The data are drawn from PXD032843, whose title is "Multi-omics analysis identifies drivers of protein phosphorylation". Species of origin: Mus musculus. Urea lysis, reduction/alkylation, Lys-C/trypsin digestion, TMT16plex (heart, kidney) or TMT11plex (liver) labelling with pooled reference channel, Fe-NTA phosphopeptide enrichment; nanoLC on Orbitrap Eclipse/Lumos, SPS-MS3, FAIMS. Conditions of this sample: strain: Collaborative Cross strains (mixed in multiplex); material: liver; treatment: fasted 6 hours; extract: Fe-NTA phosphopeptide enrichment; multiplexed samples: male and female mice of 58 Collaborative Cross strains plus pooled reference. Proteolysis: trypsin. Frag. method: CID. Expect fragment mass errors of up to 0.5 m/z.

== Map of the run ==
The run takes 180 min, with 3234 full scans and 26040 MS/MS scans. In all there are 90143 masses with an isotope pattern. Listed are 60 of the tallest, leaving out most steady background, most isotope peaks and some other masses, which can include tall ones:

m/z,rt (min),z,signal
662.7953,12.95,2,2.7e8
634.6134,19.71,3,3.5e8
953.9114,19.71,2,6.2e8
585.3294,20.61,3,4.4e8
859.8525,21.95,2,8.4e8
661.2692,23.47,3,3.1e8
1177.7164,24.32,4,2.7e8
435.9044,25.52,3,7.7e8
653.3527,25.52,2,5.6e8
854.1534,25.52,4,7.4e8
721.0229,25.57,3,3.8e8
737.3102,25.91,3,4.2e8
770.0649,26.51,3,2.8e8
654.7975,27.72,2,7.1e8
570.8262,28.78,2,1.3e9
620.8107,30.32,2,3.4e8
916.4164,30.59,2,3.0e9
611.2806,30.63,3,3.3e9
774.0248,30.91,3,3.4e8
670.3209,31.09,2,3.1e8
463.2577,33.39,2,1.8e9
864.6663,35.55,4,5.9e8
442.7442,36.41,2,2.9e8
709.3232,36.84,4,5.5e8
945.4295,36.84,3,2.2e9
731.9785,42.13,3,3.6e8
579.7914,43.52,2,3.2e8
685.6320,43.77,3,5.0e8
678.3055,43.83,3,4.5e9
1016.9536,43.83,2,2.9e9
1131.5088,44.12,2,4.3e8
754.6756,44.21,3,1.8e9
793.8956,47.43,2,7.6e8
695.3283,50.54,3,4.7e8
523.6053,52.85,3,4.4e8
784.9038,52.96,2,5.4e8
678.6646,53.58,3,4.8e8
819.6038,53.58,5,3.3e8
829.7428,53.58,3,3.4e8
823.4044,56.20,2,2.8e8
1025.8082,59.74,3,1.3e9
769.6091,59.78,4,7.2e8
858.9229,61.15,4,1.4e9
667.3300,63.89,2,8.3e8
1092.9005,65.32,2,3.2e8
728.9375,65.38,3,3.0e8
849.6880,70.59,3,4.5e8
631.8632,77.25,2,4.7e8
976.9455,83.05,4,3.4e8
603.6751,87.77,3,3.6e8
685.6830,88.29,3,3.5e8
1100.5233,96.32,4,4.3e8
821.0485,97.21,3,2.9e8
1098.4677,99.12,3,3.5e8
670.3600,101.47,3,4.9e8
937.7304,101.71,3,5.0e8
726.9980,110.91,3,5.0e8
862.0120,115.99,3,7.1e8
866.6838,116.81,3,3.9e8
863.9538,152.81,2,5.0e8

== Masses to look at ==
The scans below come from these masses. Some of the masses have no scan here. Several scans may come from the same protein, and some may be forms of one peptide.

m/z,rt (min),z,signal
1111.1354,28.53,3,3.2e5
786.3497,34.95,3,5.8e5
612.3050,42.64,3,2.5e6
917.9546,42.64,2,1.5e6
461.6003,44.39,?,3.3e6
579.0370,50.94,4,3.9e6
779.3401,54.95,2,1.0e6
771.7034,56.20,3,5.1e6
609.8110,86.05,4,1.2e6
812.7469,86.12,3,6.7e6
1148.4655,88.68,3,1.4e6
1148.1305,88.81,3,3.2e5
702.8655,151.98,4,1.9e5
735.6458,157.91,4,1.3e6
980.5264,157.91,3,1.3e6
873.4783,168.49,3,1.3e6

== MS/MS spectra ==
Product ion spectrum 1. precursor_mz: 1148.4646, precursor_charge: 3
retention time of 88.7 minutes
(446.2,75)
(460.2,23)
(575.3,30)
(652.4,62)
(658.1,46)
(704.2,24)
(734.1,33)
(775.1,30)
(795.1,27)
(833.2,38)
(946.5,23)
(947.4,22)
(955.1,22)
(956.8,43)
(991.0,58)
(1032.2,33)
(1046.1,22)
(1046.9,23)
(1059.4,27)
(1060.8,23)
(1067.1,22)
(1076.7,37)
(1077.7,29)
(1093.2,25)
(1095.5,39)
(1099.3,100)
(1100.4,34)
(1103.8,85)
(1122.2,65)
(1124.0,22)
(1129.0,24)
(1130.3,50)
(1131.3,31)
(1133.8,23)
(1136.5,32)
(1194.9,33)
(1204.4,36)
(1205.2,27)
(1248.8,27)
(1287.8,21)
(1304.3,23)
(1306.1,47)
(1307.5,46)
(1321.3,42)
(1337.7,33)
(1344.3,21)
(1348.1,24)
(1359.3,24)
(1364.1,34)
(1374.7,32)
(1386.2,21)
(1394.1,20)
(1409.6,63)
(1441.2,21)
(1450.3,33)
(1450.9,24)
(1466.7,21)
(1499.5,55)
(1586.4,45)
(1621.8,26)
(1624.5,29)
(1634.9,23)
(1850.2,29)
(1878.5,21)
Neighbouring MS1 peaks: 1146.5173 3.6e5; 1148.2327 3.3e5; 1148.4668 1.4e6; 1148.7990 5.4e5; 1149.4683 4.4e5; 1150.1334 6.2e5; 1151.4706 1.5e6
Ions assigned: 460.2 y3 +WVR, 575.3 y4 +D, 704.2 y5 +E, 833.2 y6 +E, 946.5 y7 +L, 1204.4 y9 +EE, 1364.1 y10 +C(cam), 1450.3 y23++, 1499.5 y24++ +P, 446.2 b2 +(tmt)-TD, 658.1 b4 +PD, 795.1 b5 +H, 652.4 b9++, 1466.7 b10 +Y, 734.1 b10++, 956.8 b15++, 1248.8 b19++, 1634.9 b25++, 1878.5 y16-H3PO4, 1344.3 y22-H3PO4++, 991.0 b16-H3PO4++, 1321.3 b21-H3PO4++, 1059.4 a7
Ranked matches:
1. (tmt)-TDPDHYETDYTTGGES(ph)C(cam)EELEEDWVR picked at isotope +1 (confidence 55%)
2. (tmt)-TDPDHYETDYT(ph)TGGESC(cam)EELEEDWVR picked at isotope +1 (confidence 25%)
3. (tmt)-TDPDHYETDYTT(ph)GGESC(cam)EELEEDWVR picked at isotope +1 (confidence 15%)

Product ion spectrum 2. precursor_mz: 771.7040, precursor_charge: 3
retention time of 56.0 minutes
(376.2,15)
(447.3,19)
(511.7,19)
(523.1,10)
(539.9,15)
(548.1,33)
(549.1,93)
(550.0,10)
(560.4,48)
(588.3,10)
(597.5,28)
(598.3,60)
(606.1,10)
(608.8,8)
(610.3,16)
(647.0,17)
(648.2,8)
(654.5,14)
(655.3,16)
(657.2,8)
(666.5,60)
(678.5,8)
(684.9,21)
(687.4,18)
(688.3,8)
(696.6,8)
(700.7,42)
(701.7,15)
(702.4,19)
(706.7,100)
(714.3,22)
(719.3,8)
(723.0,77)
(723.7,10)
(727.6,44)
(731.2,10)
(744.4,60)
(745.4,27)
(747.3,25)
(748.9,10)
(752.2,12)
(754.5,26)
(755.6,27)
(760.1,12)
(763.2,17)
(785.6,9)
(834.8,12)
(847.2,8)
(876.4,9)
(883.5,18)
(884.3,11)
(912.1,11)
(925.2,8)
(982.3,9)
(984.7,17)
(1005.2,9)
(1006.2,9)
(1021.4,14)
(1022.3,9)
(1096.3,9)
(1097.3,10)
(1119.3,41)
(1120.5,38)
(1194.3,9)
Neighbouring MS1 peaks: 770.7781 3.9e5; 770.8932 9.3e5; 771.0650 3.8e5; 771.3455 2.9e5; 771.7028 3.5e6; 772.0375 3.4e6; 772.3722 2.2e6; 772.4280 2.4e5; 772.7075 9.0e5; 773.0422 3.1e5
Ions assigned: 376.2 y1 +K(tmt), 447.3 y2 +A, 548.1 y3 +T, 744.4 y5 +PV, 982.3 y7 +AS(ph), 1097.3 y8 +D, 549.1 y8++, 1194.3 y9 +P, 598.3 y9++, 1119.3 b8, 560.4 b8++, 608.8 b9++ +P, 785.6 b12++ +DAS(ph), 883.5 b14++ +PV, 523.1 b3-H2O, 610.3 b4-H3PO4, 1021.4 b8-H3PO4, 657.2 b10-H2O++, 666.5 b10++ or y16+++, 754.5 y13-H3PO4++ or y12++, 745.4 y5 M+1, 1022.3 b8-H3PO4 M+1
Ranked matches:
1. (tmt)-SHSS(ph)PSLNPDAS(ph)PVTAK(tmt) (confidence 50%)
2. (tmt)-SHS(ph)SPSLNPDAS(ph)PVTAK(tmt) (confidence 20%)
3. (tmt)-S(ph)HSSPSLNPDAS(ph)PVTAK(tmt) (confidence 15%)
4. (tmt)-SHSSPS(ph)LNPDAS(ph)PVTAK(tmt) (confidence 10%)

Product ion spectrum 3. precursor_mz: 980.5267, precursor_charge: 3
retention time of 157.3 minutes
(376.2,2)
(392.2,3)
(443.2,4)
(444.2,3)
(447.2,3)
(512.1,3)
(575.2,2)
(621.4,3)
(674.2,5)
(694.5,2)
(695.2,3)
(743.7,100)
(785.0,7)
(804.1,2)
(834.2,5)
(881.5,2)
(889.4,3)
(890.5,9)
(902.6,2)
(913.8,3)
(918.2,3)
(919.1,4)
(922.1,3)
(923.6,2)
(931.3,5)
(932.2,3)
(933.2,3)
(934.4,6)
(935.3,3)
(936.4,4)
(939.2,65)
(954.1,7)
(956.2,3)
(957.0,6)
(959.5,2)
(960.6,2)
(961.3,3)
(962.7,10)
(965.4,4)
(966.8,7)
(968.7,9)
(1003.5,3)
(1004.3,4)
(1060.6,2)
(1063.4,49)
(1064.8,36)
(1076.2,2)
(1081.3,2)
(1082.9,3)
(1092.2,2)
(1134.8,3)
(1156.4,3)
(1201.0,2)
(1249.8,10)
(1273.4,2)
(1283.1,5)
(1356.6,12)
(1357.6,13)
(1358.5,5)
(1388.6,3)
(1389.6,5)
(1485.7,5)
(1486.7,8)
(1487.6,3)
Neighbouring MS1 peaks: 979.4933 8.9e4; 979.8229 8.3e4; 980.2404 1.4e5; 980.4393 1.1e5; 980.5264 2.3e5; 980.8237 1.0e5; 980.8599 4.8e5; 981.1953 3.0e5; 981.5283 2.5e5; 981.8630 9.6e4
Ions assigned: 376.2 y1 +K(tmt), 447.2 y2 +A, 575.2 y3 +Q, 1388.6 y10, 1485.7 y11 +P, 743.7 y11++, 890.5 y13++ +LT(ph), 939.2 y14++ +P, 1003.5 y15++ +E, 443.2 b2 +(tmt)-NV, 934.4 b7, 1063.4 b8 +E, 1249.8 y21-H3PO4++, 1356.6 b11-H3PO4, 962.7 b16-H3PO4++, 512.1 a3, 935.3 b7 M+1
Ranked matches:
1. (tmt)-NVPPPSIEPLT(ph)PPPLYDEVQAK(tmt) (confidence 99%)

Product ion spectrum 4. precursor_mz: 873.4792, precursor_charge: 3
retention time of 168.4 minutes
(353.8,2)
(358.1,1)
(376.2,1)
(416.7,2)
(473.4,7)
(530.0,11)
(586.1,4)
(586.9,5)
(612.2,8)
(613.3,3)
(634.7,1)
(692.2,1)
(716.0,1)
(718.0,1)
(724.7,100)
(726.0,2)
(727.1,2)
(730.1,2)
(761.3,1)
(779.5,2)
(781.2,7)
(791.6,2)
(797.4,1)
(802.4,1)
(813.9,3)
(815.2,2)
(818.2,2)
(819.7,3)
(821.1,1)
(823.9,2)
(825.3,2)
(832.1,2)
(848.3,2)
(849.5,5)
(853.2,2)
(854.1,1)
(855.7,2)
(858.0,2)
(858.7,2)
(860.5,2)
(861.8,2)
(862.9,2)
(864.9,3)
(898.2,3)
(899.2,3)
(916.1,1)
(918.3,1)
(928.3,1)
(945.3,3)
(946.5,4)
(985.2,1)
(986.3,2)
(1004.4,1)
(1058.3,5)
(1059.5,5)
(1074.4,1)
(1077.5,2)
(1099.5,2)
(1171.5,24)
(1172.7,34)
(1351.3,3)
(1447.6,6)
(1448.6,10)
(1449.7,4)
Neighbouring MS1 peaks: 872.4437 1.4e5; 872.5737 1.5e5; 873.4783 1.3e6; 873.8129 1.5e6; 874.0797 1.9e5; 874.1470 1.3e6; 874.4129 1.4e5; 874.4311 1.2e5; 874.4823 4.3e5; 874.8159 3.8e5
Ions assigned: 612.2 y6, 727.1 y7 +D, 1447.6 y15, 724.7 y15++, 945.3 b6, 1058.3 b7 +L, 530.0 b7++, 1171.5 b8 +L, 946.5 b16++, 1172.7 b21++, 898.2 y9-NH3, 815.2 b5-NH3, 613.3 y6 M+1
Ranked matches:
1. (tmt)-QPS(ph)PLLLLPPPAGLTSDPGPSVR (confidence 90%)

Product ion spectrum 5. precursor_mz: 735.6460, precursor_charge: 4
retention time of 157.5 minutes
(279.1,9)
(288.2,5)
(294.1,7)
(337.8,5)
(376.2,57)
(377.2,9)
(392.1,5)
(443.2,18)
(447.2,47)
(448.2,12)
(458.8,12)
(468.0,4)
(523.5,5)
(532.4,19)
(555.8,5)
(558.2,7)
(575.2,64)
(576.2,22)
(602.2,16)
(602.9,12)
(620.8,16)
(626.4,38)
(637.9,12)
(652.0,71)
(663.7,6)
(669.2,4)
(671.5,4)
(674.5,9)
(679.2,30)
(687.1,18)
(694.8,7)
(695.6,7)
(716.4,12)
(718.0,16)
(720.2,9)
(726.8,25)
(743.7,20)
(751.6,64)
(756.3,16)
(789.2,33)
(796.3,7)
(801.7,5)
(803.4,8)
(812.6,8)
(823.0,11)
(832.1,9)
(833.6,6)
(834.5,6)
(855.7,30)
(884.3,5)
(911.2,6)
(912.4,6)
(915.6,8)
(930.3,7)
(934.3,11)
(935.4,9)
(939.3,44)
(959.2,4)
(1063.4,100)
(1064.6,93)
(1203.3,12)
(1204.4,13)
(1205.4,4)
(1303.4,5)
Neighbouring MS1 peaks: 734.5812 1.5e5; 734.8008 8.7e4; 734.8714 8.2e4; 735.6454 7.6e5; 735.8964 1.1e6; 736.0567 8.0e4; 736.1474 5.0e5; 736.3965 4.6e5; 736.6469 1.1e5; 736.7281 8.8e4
The same neutral mass as scan 3, in a different charge state and at about the same time. Recurring here: scan 3's b2, y1, y2, y3, y11++ and y14++.
Ions assigned: 376.2 y1 +K(tmt), 447.2 y2 +A, 575.2 y3 +Q, 288.2 y3++, 674.5 y4 +V, 337.8 y4++, 803.4 y5 +E, 694.8 y10++, 743.7 y11++ +P, 939.3 y14++ +PLT(ph), 443.2 b2 +(tmt)-NV, 558.2 y3-NH3, 716.4 b5-H2O, 679.2 b11-H3PO4++, 532.4 b8++ or y7-H2O++, 377.2 y1 M+1, 448.2 y2 M+1, 576.2 y3 M+1
Ranked matches:
1. (tmt)-NVPPPSIEPLT(ph)PPPLYDEVQAK(tmt) (confidence 75%)
2. (tmt)-NVPPPS(ph)IEPLTPPPLYDEVQAK(tmt) (confidence 20%)

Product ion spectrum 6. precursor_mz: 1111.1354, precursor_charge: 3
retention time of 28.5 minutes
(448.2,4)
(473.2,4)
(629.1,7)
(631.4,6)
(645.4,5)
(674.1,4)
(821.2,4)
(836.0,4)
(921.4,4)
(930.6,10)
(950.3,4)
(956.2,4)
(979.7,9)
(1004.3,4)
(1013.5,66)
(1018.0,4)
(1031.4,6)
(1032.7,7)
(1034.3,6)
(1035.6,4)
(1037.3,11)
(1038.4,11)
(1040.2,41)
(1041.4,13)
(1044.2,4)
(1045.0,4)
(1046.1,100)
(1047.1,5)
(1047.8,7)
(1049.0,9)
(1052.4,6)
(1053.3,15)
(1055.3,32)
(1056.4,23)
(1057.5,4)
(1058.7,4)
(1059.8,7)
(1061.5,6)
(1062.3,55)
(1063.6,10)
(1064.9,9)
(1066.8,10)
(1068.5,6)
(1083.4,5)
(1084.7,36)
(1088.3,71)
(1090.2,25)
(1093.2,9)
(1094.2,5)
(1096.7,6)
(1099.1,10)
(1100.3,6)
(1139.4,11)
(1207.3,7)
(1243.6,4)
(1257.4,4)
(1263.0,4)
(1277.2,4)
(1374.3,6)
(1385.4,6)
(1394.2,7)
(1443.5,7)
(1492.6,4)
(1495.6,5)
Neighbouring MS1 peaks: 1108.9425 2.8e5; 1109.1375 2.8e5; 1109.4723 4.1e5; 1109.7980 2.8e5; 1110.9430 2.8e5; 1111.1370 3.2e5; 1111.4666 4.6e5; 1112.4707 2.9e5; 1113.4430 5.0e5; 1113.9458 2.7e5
Ions assigned: 448.2 y4, 950.3 y8, 1055.3 b8, 645.4 b10++ +PH, 979.7 b15++, 1385.4 b21++, 1061.5 y9-H2O, 930.6 b15-H3PO4++, 1090.2 y17++ or y18-H3PO4++, 1139.4 y18++ or y19-H3PO4++, 1056.4 b8 M+1
Ranked matches:
1. (tmt)-IQQQAGTVPHS(ph)QEEDS(ph)QEEEEDVSSR (confidence 85%)

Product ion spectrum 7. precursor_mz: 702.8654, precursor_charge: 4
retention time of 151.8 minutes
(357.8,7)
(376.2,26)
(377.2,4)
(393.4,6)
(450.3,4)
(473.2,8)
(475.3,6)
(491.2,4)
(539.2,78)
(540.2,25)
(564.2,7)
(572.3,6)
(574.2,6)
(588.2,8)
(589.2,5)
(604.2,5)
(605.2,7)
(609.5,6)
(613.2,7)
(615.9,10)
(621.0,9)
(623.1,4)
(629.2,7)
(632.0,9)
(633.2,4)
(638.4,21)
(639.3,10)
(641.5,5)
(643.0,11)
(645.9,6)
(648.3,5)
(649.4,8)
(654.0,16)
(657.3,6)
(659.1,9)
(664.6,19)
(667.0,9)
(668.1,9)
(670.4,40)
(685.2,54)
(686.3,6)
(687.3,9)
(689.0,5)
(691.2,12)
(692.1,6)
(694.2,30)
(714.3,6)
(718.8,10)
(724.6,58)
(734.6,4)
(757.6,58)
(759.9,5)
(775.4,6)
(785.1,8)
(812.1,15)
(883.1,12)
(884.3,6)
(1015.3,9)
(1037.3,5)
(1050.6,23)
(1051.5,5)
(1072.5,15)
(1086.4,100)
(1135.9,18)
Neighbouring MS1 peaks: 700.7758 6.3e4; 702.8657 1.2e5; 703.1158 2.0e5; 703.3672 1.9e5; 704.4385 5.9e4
Ions assigned: 376.2 y1 +K(tmt), 539.2 y2 +Y, 638.4 y3 +V, 785.1 y12++, 643.0 y15+++ +PFL, 588.2 b4, 1015.3 b16++, 1050.6 b17++ +A, 1135.9 b19++ +AV, 629.2 b10-H3PO4++, 1037.3 b18-H3PO4++, 1086.4 b18++ or b19-H3PO4++, 377.2 y1 M+1, 540.2 y2 M+1, 639.3 y3 M+1
Ranked matches:
1. (tmt)-IGSTT(ph)NPFLDIPHDPNAAVYK(tmt) (confidence 40%)
2. (tmt)-IGS(ph)TTNPFLDIPHDPNAAVYK(tmt) (confidence 30%)
3. (tmt)-IGST(ph)TNPFLDIPHDPNAAVYK(tmt) (confidence 15%)

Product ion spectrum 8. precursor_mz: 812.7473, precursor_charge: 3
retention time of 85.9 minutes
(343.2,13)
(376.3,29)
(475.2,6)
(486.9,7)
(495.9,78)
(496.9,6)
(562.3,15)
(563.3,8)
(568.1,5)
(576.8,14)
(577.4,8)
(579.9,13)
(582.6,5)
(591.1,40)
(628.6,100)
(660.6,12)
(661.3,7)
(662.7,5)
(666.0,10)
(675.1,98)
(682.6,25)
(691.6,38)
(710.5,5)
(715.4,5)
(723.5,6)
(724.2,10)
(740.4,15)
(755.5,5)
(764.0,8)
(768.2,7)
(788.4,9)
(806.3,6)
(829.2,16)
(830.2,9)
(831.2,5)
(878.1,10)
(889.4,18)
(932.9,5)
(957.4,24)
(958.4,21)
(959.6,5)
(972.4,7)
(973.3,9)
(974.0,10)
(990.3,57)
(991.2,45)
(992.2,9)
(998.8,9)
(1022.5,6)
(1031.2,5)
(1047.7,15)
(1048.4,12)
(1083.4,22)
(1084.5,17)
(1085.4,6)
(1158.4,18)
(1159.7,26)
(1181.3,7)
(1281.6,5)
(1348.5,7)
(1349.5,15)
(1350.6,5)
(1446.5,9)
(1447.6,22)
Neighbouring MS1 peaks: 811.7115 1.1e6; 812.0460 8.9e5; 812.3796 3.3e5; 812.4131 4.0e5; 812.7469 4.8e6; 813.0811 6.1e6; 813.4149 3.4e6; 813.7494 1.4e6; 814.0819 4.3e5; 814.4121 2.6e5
Ions assigned: 376.3 y1 +K(tmt), 475.2 y2 +V, 562.3 y3 +S, 806.3 y5 +DE, 990.3 y7 +PS, 495.9 y7++, 1158.4 y9 +PA, 579.9 y9++, 628.6 y10++ +P, 740.4 y12++ +GS(ph), 878.1 y14++ +FQ, 1047.7 y17++ +PNQ, 343.2 b1 +(tmt)-I, 957.4 b6, 1181.3 b8 +GS(ph), 1446.5 b11 +PPA, 724.2 b11++, 1031.2 b17++, 788.4 y5-H2O, 662.7 y11-H3PO4++, 755.5 y13-H3PO4++, 1083.4 b8-H3PO4, 591.1 b9-H3PO4++, 1348.5 b11-H3PO4, 675.1 b11-H3PO4++, 723.5 b12-H3PO4++, 889.4 b15-H3PO4++, 691.6 y4 or y12-H3PO4++, 829.2 b5 or y14-H3PO4++, 998.8 y16++ or y17-H3PO4++, 563.3 y3 M+1, 991.2 y7 M+1, 1084.5 b8-H3PO4 M+1
Ranked matches:
1. (tmt)-IPNQFQGS(ph)PPAPSDESVK(tmt) (confidence 99%)

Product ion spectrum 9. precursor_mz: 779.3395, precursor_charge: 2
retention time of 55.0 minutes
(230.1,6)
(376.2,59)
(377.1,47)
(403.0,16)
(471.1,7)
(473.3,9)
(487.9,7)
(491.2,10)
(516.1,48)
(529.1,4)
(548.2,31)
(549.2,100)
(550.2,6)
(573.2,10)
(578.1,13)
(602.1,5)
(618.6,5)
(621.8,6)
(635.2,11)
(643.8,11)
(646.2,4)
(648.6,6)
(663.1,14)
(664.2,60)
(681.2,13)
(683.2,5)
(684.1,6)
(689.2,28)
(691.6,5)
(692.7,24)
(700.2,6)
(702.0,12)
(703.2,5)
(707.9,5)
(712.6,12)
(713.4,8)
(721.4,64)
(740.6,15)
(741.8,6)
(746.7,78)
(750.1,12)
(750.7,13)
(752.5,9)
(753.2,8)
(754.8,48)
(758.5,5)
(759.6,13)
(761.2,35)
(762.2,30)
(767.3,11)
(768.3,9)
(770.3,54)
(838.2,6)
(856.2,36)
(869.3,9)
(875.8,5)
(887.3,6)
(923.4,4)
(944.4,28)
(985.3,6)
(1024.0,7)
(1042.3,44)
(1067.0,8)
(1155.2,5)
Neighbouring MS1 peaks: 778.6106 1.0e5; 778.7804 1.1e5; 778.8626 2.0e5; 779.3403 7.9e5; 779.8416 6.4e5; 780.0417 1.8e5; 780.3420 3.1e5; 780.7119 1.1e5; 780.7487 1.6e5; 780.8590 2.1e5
Ions assigned: 376.2 y1 +K(tmt), 491.2 y2 +D, 689.2 y4 +PT, 856.2 y5 +S(ph), 985.3 y6 +E, 1042.3 y7 +G, 1155.2 y8 +L, 578.1 y8++, 635.2 y9++ +N, 692.7 y10++ +D, 403.0 b3 +(ac)-MDN, 516.1 b4 +L, 573.2 b5 +G, 702.0 b6 +E, 869.3 b7 +S(ph), 758.5 y5-H3PO4, 838.2 y5-H2O, 887.3 y6-H3PO4, 944.4 y7-H3PO4, 529.1 y8-H3PO4++, 643.8 y10-H3PO4++, 684.1 b6-H2O, 770.3 parent-H2O++
Ranked matches:
1. (ac)-MDNLGES(ph)PTDK(tmt) (confidence 99%)

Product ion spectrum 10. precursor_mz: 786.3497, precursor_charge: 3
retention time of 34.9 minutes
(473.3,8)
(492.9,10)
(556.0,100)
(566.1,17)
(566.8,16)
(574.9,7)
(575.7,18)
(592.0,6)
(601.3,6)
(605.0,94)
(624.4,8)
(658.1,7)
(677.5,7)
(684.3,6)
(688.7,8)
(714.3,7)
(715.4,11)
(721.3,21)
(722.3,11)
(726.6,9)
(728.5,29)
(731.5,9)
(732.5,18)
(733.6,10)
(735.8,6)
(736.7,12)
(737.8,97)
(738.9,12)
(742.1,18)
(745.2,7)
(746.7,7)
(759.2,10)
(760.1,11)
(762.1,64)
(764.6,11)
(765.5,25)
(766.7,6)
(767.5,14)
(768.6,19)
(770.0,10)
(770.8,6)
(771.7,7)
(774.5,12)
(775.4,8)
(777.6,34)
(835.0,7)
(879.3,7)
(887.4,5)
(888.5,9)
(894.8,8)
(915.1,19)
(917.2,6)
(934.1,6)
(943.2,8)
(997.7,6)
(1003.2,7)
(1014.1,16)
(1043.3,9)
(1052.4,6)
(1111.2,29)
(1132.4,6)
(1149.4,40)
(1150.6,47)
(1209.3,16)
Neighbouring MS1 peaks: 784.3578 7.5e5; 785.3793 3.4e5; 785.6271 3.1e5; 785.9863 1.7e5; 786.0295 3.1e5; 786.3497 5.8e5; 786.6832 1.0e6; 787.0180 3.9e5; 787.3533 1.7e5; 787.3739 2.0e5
Ions assigned: 917.2 y7, 1014.1 y8 +P, 1111.2 y9 +P, 556.0 y9++, 605.0 y10++ +P, 735.8 y12++ +DM(ox), 601.3 b4, 658.1 b5 +G, 759.2 b6 +T, 887.4 b7 +Q, 1149.4 b9 +DM(ox), 742.1 b6-NH3, 1132.4 b9-NH3, 566.1 b9-H2O++
Ranked matches:
1. (tmt)-NVSAGTQDM(ox)PPPPS(ph)DYAER (confidence 70%)
2. (tmt)-NVSAGTQDM(ox)PPPPSDY(ph)AER (confidence 30%)

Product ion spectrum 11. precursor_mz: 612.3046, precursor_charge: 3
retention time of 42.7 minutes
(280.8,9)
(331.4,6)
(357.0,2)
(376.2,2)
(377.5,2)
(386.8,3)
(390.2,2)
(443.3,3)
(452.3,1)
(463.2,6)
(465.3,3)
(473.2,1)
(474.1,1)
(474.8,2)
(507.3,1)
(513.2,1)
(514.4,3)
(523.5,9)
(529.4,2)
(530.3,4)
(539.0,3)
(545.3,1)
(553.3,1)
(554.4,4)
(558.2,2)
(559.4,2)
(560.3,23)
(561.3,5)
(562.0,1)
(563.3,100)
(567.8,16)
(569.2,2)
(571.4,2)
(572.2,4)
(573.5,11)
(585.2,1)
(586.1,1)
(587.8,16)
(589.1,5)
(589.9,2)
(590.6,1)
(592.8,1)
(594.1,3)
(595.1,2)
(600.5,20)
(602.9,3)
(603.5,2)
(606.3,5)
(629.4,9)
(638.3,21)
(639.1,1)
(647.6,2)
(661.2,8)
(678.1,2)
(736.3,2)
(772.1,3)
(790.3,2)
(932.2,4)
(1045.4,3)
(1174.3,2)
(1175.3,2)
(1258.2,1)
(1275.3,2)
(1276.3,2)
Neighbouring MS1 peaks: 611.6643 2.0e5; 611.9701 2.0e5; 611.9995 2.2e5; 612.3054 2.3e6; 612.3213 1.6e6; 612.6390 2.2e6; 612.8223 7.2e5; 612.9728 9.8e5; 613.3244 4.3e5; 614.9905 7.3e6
Ions assigned: 376.2 y1 +K(tmt), 463.2 y2 +S, 560.3 y3 +P, 280.8 y3++, 661.2 y4 +T, 932.2 b6, 1045.4 b7 +L, 523.5 b7++, 1174.3 b8 +E, 587.8 b8++, 1275.3 b9 +T, 638.3 b9++, 443.3 y6-H2O++, 629.4 y10-H3PO4++ or b9-H2O++, 606.3 parent-H2O+++, 561.3 y3 M+1, 1175.3 b8 M+1, 1276.3 b9 M+1
Ranked matches:
1. (tmt)-YSS(ph)NGNLETPSK(tmt) (confidence 85%)
2. (tmt)-Y(ph)SSNGNLETPSK(tmt) (confidence 10%)

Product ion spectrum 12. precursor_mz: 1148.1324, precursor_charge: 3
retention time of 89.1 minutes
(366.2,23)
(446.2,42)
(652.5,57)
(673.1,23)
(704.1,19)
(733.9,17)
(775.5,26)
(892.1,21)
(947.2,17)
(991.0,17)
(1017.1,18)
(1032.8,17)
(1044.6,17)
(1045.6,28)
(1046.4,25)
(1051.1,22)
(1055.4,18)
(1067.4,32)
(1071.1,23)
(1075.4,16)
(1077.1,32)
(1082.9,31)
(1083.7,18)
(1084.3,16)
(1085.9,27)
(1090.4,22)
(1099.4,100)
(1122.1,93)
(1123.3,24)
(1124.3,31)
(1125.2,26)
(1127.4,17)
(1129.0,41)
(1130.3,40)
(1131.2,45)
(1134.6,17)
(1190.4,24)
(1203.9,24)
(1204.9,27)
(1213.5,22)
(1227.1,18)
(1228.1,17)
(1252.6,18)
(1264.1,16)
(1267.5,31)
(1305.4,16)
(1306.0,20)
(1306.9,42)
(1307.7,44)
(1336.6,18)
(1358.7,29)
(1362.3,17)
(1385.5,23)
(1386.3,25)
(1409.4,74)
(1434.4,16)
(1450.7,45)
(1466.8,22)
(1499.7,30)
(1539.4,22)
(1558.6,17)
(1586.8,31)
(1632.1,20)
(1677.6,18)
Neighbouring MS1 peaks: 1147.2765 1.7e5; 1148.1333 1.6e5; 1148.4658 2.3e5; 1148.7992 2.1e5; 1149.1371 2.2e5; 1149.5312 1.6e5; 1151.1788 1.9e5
Ions assigned: 704.1 y5, 1075.4 y8 +ELE, 1450.7 y23++, 446.2 b2 +(tmt)-TD, 652.5 b9++, 1466.8 b10 +Y, 733.9 b10++, 892.1 b14++, 1306.0 b20++, 1434.4 b22++ +EE, 991.0 b16-H3PO4++, 1385.5 b22-H3PO4++
Ranked matches:
1. (tmt)-TDPDHYETDYTTGGES(ph)C(cam)EELEEDWVR (confidence 55%)
2. (tmt)-TDPDHYETDYT(ph)TGGESC(cam)EELEEDWVR (confidence 20%)
3. (tmt)-TDPDHYETDYTT(ph)GGESC(cam)EELEEDWVR (confidence 10%)

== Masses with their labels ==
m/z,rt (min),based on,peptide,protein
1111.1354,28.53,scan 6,(tmt)-IQQQAGTVPHS(ph)QEEDS(ph)QEEEEDVSSR,Tmem51
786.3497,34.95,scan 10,(tmt)-NVSAGTQDM(ox)PPPPS(ph)DYAER (site uncertain),Ocln
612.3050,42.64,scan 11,(tmt)-YSS(ph)NGNLETPSK(tmt) (site uncertain),Ocln
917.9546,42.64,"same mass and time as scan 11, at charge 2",(tmt)-YSS(ph)NGNLETPSK(tmt) (site uncertain),Ocln
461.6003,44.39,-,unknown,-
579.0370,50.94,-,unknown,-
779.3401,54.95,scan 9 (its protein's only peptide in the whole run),(ac)-MDNLGES(ph)PTDK(tmt),Taf11 (rests on one peptide)
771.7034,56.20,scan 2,(tmt)-SHSS(ph)PSLNPDAS(ph)PVTAK(tmt) (site uncertain),Psd3
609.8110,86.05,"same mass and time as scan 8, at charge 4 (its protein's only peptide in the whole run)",(tmt)-IPNQFQGS(ph)PPAPSDESVK(tmt),Hebp1 (rests on one peptide)
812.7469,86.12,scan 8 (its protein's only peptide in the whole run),(tmt)-IPNQFQGS(ph)PPAPSDESVK(tmt),Hebp1 (rests on one peptide)
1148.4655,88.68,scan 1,(tmt)-TDPDHYETDYTTGGES(ph)C(cam)EELEEDWVR picked at isotope +1 (site uncertain),Ocln
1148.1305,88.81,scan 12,(tmt)-TDPDHYETDYTTGGES(ph)C(cam)EELEEDWVR (site uncertain),Ocln
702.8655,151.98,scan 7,(tmt)-IGSTT(ph)NPFLDIPHDPNAAVYK(tmt) (site uncertain),Psd3
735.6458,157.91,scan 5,(tmt)-NVPPPSIEPLT(ph)PPPLYDEVQAK(tmt) (site uncertain),Tmem51
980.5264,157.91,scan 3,(tmt)-NVPPPSIEPLT(ph)PPPLYDEVQAK(tmt),Tmem51
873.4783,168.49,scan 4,(tmt)-QPS(ph)PLLLLPPPAGLTSDPGPSVR,Cic

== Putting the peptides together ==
- Scans 1, 10, 11 and 12: 3 peptides of Occludin (Ocln, Q61146). These scans cover residues 298-316, 367-378 and 392-417 of its 521 residues.
- Scans 2 and 7: 2 peptides of PH and SEC7 domain-containing protein 3 (Psd3, Q2PFD7). These scans cover residues 757-777 and 998-1014 of its 1037 residues.
- Scans 3, 5 and 6: 2 peptides of Transmembrane protein 51 (Tmem51, Q99LG1). These scans cover residues 99-124 and 220-241 of its 249 residues.